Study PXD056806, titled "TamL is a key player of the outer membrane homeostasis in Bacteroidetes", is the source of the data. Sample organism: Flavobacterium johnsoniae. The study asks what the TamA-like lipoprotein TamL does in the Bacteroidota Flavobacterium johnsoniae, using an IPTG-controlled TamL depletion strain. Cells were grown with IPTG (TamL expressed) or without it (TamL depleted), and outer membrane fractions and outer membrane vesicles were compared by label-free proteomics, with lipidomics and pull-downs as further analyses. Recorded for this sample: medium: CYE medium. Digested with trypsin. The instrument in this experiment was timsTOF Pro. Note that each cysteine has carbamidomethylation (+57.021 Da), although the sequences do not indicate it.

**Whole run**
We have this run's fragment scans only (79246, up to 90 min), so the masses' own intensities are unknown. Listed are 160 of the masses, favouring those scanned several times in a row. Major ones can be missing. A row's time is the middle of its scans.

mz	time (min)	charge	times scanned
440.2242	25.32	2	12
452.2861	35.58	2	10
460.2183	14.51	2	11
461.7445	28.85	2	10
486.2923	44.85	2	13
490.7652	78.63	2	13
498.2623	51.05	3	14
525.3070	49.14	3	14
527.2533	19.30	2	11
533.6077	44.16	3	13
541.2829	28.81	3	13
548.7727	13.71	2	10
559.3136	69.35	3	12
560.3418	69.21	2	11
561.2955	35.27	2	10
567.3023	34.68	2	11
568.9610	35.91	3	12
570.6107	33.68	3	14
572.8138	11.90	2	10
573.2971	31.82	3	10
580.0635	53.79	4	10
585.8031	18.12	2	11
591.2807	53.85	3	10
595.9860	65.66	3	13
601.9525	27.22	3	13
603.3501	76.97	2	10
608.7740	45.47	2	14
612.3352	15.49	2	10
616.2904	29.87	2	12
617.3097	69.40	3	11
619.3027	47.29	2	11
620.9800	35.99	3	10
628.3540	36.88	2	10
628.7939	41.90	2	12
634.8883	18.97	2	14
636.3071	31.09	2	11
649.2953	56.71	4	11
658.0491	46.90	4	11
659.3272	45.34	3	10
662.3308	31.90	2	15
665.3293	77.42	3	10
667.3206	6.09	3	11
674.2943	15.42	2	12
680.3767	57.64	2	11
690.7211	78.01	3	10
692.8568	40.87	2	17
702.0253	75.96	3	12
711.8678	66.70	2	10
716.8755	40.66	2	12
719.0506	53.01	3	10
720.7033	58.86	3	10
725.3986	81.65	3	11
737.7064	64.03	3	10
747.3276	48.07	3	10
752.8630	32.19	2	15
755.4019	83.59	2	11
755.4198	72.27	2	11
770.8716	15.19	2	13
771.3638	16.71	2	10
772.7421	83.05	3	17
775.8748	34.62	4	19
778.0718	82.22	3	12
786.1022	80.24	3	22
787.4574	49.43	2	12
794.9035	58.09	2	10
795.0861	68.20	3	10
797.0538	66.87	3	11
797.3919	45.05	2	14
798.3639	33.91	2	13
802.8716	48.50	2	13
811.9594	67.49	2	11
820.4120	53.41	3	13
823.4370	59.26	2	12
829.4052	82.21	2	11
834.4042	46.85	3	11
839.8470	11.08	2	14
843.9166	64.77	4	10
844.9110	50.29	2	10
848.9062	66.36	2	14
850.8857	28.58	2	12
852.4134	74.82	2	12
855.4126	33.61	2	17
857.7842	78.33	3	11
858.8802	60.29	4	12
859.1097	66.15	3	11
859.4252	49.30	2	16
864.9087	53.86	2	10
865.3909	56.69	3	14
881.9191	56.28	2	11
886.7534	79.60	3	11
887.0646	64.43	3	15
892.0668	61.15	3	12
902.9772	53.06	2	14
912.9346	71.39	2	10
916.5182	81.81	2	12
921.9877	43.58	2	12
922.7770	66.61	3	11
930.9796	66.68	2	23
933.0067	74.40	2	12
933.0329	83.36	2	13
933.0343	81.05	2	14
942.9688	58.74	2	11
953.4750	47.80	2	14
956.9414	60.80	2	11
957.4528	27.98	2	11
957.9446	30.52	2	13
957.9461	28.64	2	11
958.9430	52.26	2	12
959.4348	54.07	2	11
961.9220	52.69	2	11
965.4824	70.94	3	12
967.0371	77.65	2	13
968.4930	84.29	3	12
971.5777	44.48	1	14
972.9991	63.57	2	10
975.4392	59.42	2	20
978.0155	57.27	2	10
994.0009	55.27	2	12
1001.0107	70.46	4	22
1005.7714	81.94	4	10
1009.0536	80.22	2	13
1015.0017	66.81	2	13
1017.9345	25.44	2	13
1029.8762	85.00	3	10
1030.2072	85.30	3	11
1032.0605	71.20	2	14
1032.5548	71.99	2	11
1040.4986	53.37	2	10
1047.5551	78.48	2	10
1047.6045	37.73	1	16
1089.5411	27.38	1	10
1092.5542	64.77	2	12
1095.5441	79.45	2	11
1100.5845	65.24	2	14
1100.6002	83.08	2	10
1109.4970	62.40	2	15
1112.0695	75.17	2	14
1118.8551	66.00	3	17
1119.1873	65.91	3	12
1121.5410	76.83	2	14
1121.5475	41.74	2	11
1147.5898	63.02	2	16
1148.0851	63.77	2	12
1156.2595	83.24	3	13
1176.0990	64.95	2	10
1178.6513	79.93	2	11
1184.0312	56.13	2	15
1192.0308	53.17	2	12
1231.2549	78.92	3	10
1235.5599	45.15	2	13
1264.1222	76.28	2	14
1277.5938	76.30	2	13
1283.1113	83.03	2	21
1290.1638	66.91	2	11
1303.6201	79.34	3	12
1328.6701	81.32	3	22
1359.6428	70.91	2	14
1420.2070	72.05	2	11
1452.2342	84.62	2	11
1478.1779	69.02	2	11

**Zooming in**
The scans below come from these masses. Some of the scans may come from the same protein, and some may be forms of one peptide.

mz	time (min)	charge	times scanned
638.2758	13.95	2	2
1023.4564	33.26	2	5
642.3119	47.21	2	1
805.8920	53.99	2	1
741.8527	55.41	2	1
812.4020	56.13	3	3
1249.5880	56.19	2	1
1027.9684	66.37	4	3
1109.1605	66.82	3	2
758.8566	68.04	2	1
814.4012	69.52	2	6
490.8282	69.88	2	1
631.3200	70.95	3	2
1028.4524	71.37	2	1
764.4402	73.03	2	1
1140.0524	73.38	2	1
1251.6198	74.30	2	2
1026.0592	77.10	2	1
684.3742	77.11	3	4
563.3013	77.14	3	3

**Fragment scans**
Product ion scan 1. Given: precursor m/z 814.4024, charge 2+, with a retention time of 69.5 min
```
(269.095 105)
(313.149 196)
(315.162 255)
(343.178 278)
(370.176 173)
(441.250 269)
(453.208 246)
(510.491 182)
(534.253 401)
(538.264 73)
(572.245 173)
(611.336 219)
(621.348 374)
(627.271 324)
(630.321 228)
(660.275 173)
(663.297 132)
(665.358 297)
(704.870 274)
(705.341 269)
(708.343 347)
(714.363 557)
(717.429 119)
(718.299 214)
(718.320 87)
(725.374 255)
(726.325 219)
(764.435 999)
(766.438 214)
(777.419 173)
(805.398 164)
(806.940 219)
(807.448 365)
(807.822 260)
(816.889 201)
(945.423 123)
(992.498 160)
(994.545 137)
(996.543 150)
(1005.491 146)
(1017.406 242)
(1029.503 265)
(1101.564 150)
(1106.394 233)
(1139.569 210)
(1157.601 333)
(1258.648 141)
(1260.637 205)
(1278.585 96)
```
Matched peaks: y5+ = 665.36, y6+ +V = 764.44, y8+ +TE = 994.55, y9+ +Y = 1157.60, y10+ +T = 1258.65, b4+ = 370.18, y9-H2O+ = 1139.57, y12-H2O++ = 704.87, y12-NH3++ = 705.34, b5-H2O+ = 453.21, b7-NH3+ = 718.30, b9-H2O+ = 945.42, precursor-H2O++ = 805.40
Call: SNPATYTEVFTEIR (prob. 90%)

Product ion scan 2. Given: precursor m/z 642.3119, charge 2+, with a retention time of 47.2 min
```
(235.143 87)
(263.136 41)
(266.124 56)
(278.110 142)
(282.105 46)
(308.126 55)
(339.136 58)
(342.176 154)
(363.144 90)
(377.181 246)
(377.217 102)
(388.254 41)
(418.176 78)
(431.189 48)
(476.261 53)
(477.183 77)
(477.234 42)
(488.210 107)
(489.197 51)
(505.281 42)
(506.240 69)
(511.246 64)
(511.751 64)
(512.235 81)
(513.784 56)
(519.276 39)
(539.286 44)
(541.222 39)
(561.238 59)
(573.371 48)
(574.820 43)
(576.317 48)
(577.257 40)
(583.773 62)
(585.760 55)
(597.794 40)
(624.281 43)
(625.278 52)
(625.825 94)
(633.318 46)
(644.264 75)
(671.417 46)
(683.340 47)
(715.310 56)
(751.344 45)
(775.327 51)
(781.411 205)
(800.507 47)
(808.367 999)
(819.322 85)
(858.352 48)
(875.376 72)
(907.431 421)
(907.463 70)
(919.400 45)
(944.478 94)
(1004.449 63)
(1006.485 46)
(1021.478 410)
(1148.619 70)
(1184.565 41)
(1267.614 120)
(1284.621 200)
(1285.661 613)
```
Matched peaks: y3+ +MVK = 377.22, y6+ +QDM = 751.34, y7+ +G = 808.37, y8+ +V = 907.43, y9+ +N = 1021.48, y9++ = 511.25, y10+ +Y = 1184.57, b2+ +VY = 263.14, b3+ +N = 377.18, y9-NH3+ = 1004.45, y10-H2O++ = 583.77, a2+ = 235.14, internal DMMV = 477.18, y9++ isotope = 511.75
Call: VYNVGQDMMVK (prob. 99%)

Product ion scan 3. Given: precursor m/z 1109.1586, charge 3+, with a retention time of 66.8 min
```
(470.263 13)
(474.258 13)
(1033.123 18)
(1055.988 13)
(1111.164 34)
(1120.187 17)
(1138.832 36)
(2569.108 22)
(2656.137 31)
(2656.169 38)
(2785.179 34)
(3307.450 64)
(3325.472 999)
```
Matched peaks: y4+ = 474.26, y23+ = 2569.11, y24+ +S = 2656.14, y25+ +E = 2785.18, y29+++ = 1033.12, b5+ = 470.26, precursor+ = 3325.47
Call: LDVAAAESSDAWNNAGTGHSAFCELNYTPEK (prob. 60%)

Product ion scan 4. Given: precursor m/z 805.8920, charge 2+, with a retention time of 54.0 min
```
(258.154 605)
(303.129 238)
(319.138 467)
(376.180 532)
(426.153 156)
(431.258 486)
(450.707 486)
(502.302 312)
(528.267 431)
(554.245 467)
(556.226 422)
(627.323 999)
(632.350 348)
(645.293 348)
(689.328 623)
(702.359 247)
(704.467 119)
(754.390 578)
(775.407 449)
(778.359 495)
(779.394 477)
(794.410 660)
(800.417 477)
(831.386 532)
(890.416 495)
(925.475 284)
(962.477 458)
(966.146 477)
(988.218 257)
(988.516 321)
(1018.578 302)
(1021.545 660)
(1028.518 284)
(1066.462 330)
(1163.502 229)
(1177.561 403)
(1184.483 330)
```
Matched peaks: y4+ = 431.26, y5+ +A = 502.30, y7+ +YE = 794.41, y9+ +VQ = 1021.55, b3+ +SNT = 303.13, b6+ +TWV = 689.33, b10-NH3+ = 1163.50
Call: SNTTWVQYEAGLNK (prob. 90%)

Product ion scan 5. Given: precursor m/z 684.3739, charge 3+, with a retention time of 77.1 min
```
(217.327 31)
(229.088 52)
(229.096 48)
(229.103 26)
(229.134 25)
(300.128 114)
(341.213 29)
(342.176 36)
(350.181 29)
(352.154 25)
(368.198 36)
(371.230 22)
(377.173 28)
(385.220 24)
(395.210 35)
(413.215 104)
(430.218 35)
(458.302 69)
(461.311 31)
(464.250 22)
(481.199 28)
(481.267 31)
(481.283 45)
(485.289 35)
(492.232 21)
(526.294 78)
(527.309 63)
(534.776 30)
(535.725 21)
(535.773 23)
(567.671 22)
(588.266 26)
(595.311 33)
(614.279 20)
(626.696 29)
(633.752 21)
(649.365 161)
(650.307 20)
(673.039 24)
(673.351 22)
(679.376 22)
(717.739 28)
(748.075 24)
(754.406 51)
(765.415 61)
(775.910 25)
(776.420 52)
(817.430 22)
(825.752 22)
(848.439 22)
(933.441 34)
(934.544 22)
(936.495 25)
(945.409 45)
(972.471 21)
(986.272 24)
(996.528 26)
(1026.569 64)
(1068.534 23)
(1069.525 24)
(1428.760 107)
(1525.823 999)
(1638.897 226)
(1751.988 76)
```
Matched peaks: y4+ = 458.30, y9+ = 1026.57, y12++ +LSA = 649.37, y13+ +M = 1428.76, y14+ +P = 1525.82, y15+ +I = 1638.90, y16+ +L = 1751.99, b3+ +ANN = 300.13, b4+ +L = 413.22, b5+ +I = 526.29, b7+ +PM = 754.41, b4-H2O+ = 395.21, b9-H2O+ = 936.50, a4+ = 385.22, internal NNL = 342.18
Call: ANNLIPMLSAGFHNIPLTK (prob. 90%)

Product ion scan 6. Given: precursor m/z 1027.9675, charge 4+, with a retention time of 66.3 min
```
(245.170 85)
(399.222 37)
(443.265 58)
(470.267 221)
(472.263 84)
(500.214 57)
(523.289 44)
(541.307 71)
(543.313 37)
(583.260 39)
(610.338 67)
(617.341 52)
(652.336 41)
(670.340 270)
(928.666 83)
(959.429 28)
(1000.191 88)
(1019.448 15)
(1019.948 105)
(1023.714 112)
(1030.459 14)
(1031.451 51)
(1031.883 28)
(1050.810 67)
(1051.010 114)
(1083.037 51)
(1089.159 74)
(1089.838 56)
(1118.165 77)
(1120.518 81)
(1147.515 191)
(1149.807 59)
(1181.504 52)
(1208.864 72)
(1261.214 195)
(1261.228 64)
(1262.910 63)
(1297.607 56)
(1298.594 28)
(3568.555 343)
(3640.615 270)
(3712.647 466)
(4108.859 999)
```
Matched peaks: y24++ = 1297.61, y29+++ = 1050.81, y30+++ +D = 1089.16, y31+++ +S = 1118.17, y33+ +ES = 3568.56, y36+++ +AAA = 1261.23, b4+ = 399.22, b5+ +A = 470.27, b6+ +A = 541.31, b7+ +E = 670.34, b10+ +SSD = 959.43, b11+ +A = 1030.46, b6-H2O+ = 523.29, b7-H2O+ = 652.34, precursor-NH3++++ = 1023.71, precursor+ = 4108.86
Call: LDVAAAESSDAWNNAGTGHSAFCELNYTPEKADGSIDPK (prob. 90%)

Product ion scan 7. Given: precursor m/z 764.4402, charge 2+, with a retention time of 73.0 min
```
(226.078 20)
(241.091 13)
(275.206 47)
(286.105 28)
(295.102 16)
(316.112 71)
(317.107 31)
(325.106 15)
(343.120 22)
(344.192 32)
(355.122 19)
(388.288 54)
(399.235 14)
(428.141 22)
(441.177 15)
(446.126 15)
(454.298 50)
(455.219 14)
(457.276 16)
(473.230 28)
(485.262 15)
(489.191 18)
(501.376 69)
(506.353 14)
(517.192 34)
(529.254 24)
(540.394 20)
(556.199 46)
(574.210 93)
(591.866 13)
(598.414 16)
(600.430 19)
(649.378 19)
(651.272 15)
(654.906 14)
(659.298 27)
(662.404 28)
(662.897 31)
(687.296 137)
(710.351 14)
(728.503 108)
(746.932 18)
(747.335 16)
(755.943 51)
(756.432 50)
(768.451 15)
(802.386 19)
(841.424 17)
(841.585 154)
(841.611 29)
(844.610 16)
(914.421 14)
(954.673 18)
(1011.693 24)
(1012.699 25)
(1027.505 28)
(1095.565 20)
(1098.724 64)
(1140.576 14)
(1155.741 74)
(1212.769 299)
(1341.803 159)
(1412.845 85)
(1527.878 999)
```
Matched peaks: y2+ +KK = 275.21, y3+ +L = 388.29, y4+ +I = 501.38, y6+ +NI = 728.50, y7+ +I = 841.59, y8+ +I = 954.67, y9+ +G = 1011.69, y9++ = 506.35, y10+ +S = 1098.72, y11+ +G = 1155.74, y12+ +G = 1212.77, y13+ +E = 1341.80, y14+ +A = 1412.85, b3+ +DAE = 316.11, b6+ +GGS = 517.19, b7+ +G = 574.21, b8+ +I = 687.30, b10+ +IN = 914.42, b11+ +I = 1027.51, b12+ +I = 1140.58, y13-H2O++ = 662.40, y13-NH3++ = 662.90, b4-H2O+ = 355.12, b7-H2O+ = 556.20, a6+ = 489.19, a8+ = 659.30, precursor+ = 1527.88, y9+ isotope = 1012.70
Call: DAEGGSGIINIILKK (prob. 99%)

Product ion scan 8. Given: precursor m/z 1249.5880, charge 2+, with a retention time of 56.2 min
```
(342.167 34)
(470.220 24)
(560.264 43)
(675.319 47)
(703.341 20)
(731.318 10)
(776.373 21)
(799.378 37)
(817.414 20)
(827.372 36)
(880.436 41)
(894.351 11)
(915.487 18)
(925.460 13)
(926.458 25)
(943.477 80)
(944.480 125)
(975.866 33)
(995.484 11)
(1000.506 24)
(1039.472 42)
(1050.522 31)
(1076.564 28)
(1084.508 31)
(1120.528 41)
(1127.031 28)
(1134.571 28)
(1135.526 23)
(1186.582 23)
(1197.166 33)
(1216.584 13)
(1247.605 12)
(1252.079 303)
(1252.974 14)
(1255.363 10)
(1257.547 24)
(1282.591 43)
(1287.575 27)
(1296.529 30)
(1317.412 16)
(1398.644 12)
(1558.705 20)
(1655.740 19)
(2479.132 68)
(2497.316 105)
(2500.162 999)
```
Matched peaks: none made
Call: none found

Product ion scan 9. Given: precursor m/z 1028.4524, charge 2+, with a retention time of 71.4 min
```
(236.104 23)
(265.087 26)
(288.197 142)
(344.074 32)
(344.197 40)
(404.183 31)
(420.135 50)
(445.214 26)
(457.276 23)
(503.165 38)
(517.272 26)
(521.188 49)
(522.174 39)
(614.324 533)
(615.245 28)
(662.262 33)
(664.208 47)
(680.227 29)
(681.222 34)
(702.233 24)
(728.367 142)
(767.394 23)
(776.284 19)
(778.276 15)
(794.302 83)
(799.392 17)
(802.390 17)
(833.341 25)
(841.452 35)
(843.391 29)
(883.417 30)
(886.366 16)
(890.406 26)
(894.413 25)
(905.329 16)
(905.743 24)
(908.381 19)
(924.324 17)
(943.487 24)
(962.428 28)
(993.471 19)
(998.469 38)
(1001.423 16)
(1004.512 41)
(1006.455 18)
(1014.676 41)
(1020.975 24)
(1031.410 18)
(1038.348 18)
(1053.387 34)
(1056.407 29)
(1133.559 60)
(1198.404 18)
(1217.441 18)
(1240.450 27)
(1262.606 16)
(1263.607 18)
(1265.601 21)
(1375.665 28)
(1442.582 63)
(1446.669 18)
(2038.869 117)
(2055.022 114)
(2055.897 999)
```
Matched peaks: y2+ +IR = 288.20, y4+ +ND = 517.27, y5+ +P = 614.32, y6+ +N = 728.37, y7+ +L = 841.45, y8+ +Y = 1004.51, y9+ +E = 1133.56, y10+ +E = 1262.61, y11+ +L = 1375.67, b3+ +MCQ = 420.14, b4+ +T = 521.19, b5+ +C = 681.22, b6+ +L = 794.30, b11+ = 1442.58, b4-H2O+ = 503.17, b6-H2O+ = 776.28, b7-H2O+ = 905.33, b9-NH3+ = 1198.40, precursor+ = 2055.90, y10+ isotope = 1263.61
Call: MCQTCLEEYLNPNDIR (prob. 99%)

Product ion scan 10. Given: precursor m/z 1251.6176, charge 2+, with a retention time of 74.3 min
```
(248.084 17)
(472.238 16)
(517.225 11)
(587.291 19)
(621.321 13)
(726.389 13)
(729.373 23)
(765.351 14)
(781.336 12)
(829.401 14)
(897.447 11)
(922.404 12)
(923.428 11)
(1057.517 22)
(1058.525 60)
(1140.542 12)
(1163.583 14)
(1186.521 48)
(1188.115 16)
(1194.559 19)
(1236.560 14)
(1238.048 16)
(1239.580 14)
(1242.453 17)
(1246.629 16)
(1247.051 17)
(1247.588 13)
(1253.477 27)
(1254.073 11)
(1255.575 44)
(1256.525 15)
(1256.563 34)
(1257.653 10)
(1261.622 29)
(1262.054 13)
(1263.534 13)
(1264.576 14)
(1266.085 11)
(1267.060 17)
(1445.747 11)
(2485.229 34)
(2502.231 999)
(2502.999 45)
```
Matched peaks: y12+ = 1261.62, y14+ +PS = 1445.75, b6+ = 517.23, b8+ +VL = 729.37, b11+ +DNV = 1057.52, y10-NH3+ = 1058.53, precursor+ = 2502.23
Call: GGTVSDVLDNVPSVSVDSEGNVSLR (prob. 60%)

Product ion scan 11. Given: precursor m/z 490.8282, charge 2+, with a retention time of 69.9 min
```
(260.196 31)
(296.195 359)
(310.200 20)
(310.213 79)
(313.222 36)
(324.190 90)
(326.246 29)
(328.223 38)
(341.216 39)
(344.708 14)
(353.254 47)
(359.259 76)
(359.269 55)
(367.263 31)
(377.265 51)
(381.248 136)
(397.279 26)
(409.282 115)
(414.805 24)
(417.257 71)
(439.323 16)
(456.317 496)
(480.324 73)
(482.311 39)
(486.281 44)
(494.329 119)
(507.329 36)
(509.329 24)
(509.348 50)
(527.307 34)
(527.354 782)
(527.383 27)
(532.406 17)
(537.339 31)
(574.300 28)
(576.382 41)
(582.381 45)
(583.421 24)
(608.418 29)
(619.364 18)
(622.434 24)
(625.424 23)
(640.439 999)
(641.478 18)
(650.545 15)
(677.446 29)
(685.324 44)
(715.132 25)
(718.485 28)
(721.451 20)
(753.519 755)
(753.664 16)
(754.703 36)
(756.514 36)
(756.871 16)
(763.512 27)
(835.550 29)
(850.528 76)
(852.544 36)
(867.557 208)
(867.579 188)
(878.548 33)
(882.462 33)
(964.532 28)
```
Matched peaks: y2+ +IK = 260.20, y3+ +V = 359.27, y4+ +P = 456.32, y5+ +A = 527.35, y6+ +L = 640.44, y7+ +I = 753.52, y7++ = 377.27, y8+ +N = 867.56, b3+ +INI = 341.22, b7+ = 721.45, y8-NH3+ = 850.53, b3-NH3+ = 324.19, b5-H2O+ = 507.33, a3+ = 313.22, precursor-NH3++ = 482.31, internal PVI = 310.21, internal LAPV = 381.25
Call: INILAPVIK (prob. 99%)

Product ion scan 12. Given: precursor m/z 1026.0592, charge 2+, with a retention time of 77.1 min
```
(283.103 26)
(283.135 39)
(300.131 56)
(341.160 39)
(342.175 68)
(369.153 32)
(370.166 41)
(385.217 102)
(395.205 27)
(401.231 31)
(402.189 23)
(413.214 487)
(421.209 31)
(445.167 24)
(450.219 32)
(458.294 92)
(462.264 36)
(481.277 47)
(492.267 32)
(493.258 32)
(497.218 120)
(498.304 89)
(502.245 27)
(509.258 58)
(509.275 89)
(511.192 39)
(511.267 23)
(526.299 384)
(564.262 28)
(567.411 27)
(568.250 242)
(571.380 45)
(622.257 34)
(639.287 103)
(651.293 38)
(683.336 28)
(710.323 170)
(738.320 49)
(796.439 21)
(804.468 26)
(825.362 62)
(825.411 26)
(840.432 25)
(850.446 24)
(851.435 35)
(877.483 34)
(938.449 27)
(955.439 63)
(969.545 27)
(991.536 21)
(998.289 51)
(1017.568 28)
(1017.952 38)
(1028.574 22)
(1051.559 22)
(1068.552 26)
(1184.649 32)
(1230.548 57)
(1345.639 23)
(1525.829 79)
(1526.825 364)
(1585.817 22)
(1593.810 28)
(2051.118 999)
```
The same neutral mass as scan 5, in a different charge state and at about the same time. Shared peaks include scan 5's b3+, b4+, b5+, y4+ and y14+.
Matched peaks: y4+ = 458.29, y5+ +I = 571.38, y8+ +FHN = 969.55, y11+ +SAG = 1184.65, y14+ +PML = 1525.83, b3+ +ANN = 300.13, b4+ +L = 413.21, b5+ +I = 526.30, b15+ = 1593.81, y7-H2O+ = 804.47, b3-NH3+ = 283.10, b4-H2O+ = 395.21, b5-NH3+ = 509.28, b8-NH3+ = 850.45, a4+ = 385.22, a5+ = 498.30, precursor+ = 2051.12, internal NNL = 342.18
Call: ANNLIPMLSAGFHNIPLTK (prob. 90%)

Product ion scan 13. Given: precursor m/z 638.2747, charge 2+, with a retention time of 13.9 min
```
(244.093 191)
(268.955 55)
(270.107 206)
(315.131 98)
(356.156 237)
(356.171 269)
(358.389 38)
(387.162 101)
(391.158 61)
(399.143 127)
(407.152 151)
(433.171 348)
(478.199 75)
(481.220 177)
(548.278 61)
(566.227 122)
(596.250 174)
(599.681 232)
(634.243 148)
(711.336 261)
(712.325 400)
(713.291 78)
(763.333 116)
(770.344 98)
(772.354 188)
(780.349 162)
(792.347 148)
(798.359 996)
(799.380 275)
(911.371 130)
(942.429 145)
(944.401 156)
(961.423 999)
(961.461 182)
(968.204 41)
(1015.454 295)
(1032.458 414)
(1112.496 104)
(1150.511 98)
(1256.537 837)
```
Matched peaks: y5+ = 548.28, y6+ +Y = 711.34, y6++ = 356.17, y7+ +S = 798.36, y8+ +Y = 961.42, y8++ = 481.22, y9+ +A = 1032.46, b3+ +GAD = 244.09, b4+ +A = 315.13, b5+ +Y = 478.20, y7-H2O+ = 780.35, y8-NH3+ = 944.40, y9-NH3+ = 1015.45
Call: GADAYSYNTGEK (prob. 90%)

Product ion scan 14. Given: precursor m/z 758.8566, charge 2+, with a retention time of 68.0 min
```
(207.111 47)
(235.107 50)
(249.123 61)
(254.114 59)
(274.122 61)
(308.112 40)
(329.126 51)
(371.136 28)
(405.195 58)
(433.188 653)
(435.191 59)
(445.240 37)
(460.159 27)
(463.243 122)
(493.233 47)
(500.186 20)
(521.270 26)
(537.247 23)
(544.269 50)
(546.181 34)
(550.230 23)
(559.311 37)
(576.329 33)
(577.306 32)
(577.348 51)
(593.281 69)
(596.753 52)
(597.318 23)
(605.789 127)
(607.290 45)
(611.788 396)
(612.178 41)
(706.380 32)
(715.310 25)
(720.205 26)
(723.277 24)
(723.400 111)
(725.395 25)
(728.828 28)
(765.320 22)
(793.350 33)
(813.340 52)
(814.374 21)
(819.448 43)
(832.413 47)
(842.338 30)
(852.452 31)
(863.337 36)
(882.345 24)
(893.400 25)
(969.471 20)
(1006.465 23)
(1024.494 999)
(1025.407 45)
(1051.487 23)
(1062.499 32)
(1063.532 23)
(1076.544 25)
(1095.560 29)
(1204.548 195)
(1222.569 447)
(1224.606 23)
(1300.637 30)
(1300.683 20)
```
Matched peaks: none made
Call: no confident match

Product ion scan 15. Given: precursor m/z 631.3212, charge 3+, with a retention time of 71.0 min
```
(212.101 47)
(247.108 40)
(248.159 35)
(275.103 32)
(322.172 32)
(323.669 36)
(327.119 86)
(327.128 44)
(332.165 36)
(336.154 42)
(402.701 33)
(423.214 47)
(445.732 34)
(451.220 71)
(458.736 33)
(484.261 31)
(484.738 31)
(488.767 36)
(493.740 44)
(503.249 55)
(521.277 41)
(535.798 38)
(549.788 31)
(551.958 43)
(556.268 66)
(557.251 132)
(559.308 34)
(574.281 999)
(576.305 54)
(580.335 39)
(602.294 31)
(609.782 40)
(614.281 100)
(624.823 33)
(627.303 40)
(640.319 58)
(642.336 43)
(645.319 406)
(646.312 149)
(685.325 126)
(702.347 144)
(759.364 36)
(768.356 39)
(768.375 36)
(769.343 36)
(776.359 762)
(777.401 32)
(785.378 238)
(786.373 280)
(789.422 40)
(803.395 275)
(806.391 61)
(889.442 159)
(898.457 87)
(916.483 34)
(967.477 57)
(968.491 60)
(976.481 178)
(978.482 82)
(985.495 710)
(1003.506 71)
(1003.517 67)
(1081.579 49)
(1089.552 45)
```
Matched peaks: y2+ +TK = 248.16, y5+ +PND = 574.28, y6+ +A = 645.32, y7+ +M = 776.36, y8+ +I = 889.44, y9+ +S = 976.48, y10+ +I = 1089.55, b6+ = 702.35, b7+ +T = 803.40, b8+ +I = 916.48, b9+ +S = 1003.51, y5-H2O+ = 556.27, y5-NH3+ = 557.25, y6-H2O+ = 627.30, y14-H2O++ = 768.38, b3-NH3+ = 322.17, b4-NH3+ = 451.22, b5-NH3+ = 614.28, b6-NH3+ = 685.33, b7-H2O+ = 785.38, b7-NH3+ = 786.37, b8-H2O+ = 898.46, b9-H2O+ = 985.50, internal PN = 212.10, internal PND = 327.13, internal SIM = 332.17, internal YAT = 336.15, internal PLEY = 503.25
Call: QPLEYATISIMAPNDTK (prob. 99%)

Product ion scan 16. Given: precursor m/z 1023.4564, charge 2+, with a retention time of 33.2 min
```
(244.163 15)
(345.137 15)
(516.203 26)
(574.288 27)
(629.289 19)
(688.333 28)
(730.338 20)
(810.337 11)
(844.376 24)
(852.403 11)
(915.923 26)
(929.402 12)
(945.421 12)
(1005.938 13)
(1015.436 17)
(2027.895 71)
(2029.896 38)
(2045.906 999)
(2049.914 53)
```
Matched peaks: y2+ +PK = 244.16, y6+ = 574.29, y7+ +N = 688.33, y18++ = 915.92, b3+ +TNE = 345.14, b6+ +GGG = 516.20, b7+ +L = 629.29, b8+ +T = 730.34, b9+ +N = 844.38, b10+ +T = 945.42, b11-NH3+ = 1015.44, precursor+ = 2045.91
Call: TNEGGGLTNTSYYNADGSPK (prob. 99%)

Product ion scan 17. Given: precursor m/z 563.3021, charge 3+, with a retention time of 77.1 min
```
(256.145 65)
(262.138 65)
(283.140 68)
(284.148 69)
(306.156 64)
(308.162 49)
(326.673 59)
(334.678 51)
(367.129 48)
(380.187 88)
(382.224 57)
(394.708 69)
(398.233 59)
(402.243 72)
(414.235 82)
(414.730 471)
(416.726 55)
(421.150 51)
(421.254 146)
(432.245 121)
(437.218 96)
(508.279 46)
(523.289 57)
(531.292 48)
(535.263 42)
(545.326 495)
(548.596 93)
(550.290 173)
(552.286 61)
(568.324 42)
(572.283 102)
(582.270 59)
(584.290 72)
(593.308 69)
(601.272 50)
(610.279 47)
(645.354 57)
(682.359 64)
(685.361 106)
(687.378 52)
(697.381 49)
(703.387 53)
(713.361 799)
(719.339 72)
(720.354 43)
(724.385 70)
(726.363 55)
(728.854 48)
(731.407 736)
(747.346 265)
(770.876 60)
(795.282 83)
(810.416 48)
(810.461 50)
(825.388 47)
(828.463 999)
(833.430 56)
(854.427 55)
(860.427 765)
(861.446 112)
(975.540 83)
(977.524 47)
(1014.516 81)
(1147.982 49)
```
Matched peaks: y2+ +DK = 262.14, y4+ +LG = 432.25, y5+ +I = 545.33, y6+ +W = 731.41, y7+ +P = 828.46, y7++ = 414.73, y8+ +F = 975.54, b4+ = 421.25, b5+ +E = 550.29, b6+ +Y = 713.36, b7+ +F = 860.43, b9++ +PW = 572.28, b11++ +IL = 685.36, y4-H2O+ = 414.24, y7-H2O+ = 810.46, y11-NH3++ = 682.36
Call: IGHLEYFPWILGDK (prob. 99%)

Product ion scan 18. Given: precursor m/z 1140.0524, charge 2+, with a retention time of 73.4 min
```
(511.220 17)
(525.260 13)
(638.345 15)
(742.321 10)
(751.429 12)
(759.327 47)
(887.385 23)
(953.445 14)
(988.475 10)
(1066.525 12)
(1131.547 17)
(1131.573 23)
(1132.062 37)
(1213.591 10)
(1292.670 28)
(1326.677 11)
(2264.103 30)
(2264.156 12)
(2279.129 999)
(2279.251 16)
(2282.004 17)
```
Matched peaks: y8+ = 953.45, y9+ +L = 1066.53, b6+ = 759.33, b7+ +Q = 887.39, b10+ +VNL = 1213.59, b11+ +L = 1326.68, y9-NH3++ = 525.26, b6-NH3+ = 742.32, precursor-NH3++ = 1131.55
Call: WEDTNIQVNLLDNSQFNTK (prob. 60%)

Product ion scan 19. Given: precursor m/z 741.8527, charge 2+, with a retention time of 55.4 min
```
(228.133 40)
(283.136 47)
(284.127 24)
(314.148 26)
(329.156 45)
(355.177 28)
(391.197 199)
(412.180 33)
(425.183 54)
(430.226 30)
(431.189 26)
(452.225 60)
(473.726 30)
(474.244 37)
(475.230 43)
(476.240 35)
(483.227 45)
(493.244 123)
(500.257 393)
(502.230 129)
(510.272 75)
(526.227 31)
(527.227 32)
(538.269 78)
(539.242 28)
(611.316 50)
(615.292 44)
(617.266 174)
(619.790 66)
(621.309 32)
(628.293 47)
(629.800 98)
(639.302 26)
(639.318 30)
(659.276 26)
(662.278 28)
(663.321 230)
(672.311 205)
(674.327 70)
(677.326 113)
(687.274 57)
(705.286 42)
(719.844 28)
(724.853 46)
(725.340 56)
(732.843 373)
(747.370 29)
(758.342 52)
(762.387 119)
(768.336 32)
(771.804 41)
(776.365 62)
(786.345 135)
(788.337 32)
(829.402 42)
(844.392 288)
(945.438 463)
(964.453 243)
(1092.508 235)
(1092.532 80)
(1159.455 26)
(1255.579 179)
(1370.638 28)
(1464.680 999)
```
Matched peaks: y3+ +NYR = 452.23, y4+ +Y = 615.29, y5+ +G = 672.31, y7+ +TA = 844.39, y8+ +T = 945.44, y9+ +F = 1092.51, y10+ +Y = 1255.58, y10++ = 628.29, b2+ +LN = 228.13, b3+ +Y = 391.20, b4+ +F = 538.27, b5+ +T = 639.32, y10-NH3++ = 619.79, b5-H2O+ = 621.31, a4+ = 510.27, a5+ = 611.32, precursor-H2O++ = 732.84, internal NYF = 425.18, internal NYFT = 526.23
Call: LNYFTTAGYNYR (prob. 99%)

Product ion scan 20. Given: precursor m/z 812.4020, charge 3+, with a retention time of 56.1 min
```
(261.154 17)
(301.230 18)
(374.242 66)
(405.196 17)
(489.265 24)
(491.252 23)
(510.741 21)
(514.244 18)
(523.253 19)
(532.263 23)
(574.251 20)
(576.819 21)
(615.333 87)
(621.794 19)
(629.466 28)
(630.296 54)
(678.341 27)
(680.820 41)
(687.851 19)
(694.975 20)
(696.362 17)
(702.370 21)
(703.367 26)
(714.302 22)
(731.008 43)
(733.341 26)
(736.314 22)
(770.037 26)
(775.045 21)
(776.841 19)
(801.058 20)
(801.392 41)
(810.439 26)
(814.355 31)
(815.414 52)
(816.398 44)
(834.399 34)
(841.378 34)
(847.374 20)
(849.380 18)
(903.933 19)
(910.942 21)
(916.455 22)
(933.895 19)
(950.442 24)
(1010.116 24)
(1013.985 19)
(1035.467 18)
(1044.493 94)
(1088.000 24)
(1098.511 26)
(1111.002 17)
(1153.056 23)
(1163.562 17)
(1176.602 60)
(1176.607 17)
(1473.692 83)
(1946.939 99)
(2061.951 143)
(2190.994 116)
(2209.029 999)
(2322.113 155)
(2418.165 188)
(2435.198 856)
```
Matched peaks: y3+ +EEK = 405.20, y5+ +PI = 615.33, y6+ +S = 702.37, y7+ +N = 816.40, y9+ +NN = 1044.49, y11++ +SQ = 630.30, y12++ +T = 680.82, y13+ +I = 1473.69, y16++ +ETK = 916.46, y17+ +D = 1946.94, y18+ +D = 2061.95, y19+ +F = 2209.03, y20+ +L = 2322.11, b3+ +ILF = 374.24, b4+ +D = 489.27, b6+ +DE = 733.34, b7+ +T = 834.40, b10+ +KIT = 1176.61, b12++ +SQ = 696.36, b16++ = 910.94, y9-NH3++ = 514.24, y11-NH3++ = 621.79, y19-H2O+ = 2190.99, y20-NH3++ = 1153.06, b12-NH3++ = 687.85, b14-H2O++ = 801.39, b17-H2O++ = 950.44, precursor+ = 2435.20
Call: ILFDDETKITSQNNNSPIEEK (prob. 99%)

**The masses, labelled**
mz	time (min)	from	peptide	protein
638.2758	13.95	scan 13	GADAYSYNTGEK	UvrABC system protein A (A0A1M5UK94)
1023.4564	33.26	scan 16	TNEGGGLTNTSYYNADGSPK	TonB-dependent receptor (A5FAJ0)
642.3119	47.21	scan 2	VYNVGQDMMVK	TonB-dependent receptor (A5FAJ0)
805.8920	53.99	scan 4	SNTTWVQYEAGLNK	GDSL-like Lipase/Acylhydrolase family protein (A0A1M5KVJ9)
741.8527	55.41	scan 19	LNYFTTAGYNYR	TonB-dependent receptor (A5FAJ0)
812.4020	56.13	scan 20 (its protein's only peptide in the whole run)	ILFDDETKITSQNNNSPIEEK	Cytochrome oxidase maturation protein, cbb3-type (A0A1M7BFC0) (rests on one peptide)
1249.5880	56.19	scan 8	unlabelled	-
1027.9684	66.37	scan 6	LDVAAAESSDAWNNAGTGHSAFCELNYTPEKADGSIDPK	mqo
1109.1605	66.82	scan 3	LDVAAAESSDAWNNAGTGHSAFCELNYTPEK (uncertain)	mqo, if the peptide is right
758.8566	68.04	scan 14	unlabelled	-
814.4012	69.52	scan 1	SNPATYTEVFTEIR	UvrABC system protein A (A0A1M5UK94)
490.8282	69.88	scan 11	INILAPVIK	UvrABC system protein A (A0A1M5UK94)
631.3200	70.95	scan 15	QPLEYATISIMAPNDTK	TonB-dependent receptor (A5FAJ0)
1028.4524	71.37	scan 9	MCQTCLEEYLNPNDIR	Carbamoyltransferase (A5FCZ2)
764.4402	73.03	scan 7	DAEGGSGIINIILKK	TonB-dependent receptor (A5FAJ0)
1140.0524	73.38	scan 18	WEDTNIQVNLLDNSQFNTK (uncertain)	TonB-dependent receptor (A5FAJ0), if the peptide is right
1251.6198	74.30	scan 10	GGTVSDVLDNVPSVSVDSEGNVSLR (uncertain)	TonB-dependent receptor (A5FAJ0), if the peptide is right
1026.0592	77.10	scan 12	ANNLIPMLSAGFHNIPLTK	mqo
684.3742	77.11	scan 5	ANNLIPMLSAGFHNIPLTK	mqo
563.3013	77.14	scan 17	IGHLEYFPWILGDK	Carbamoyltransferase (A5FCZ2)

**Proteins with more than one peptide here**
- Scans 1, 11 and 13: 3 peptides of UvrABC system protein A (SAMN05444388_11426, A0A1M5UK94). These scans cover residues 119-130, 152-160 and 701-714 of its 943 residues.
- Scans 2, 7, 15, 16 and 19: 5 peptides of TonB-dependent receptor (Fjoh_4785, A5FAJ0). These scans cover residues 44-60, 139-149, 219-233 and 266-297 of its 822 residues. Scans 10 and 18 may belong here too.
- Scans 5, 6 and 12: 2 peptides of Probable malate:quinone oxidoreductase (mqo, A5FGX2). These scans cover residues 43-81 and 344-362 of its 497 residues. Scan 3 may belong here too.
- Scans 9 and 17: 2 peptides of Carbamoyltransferase (Fjoh_3910, A5FCZ2). These scans cover residues 158-173 and 545-558 of its 756 residues.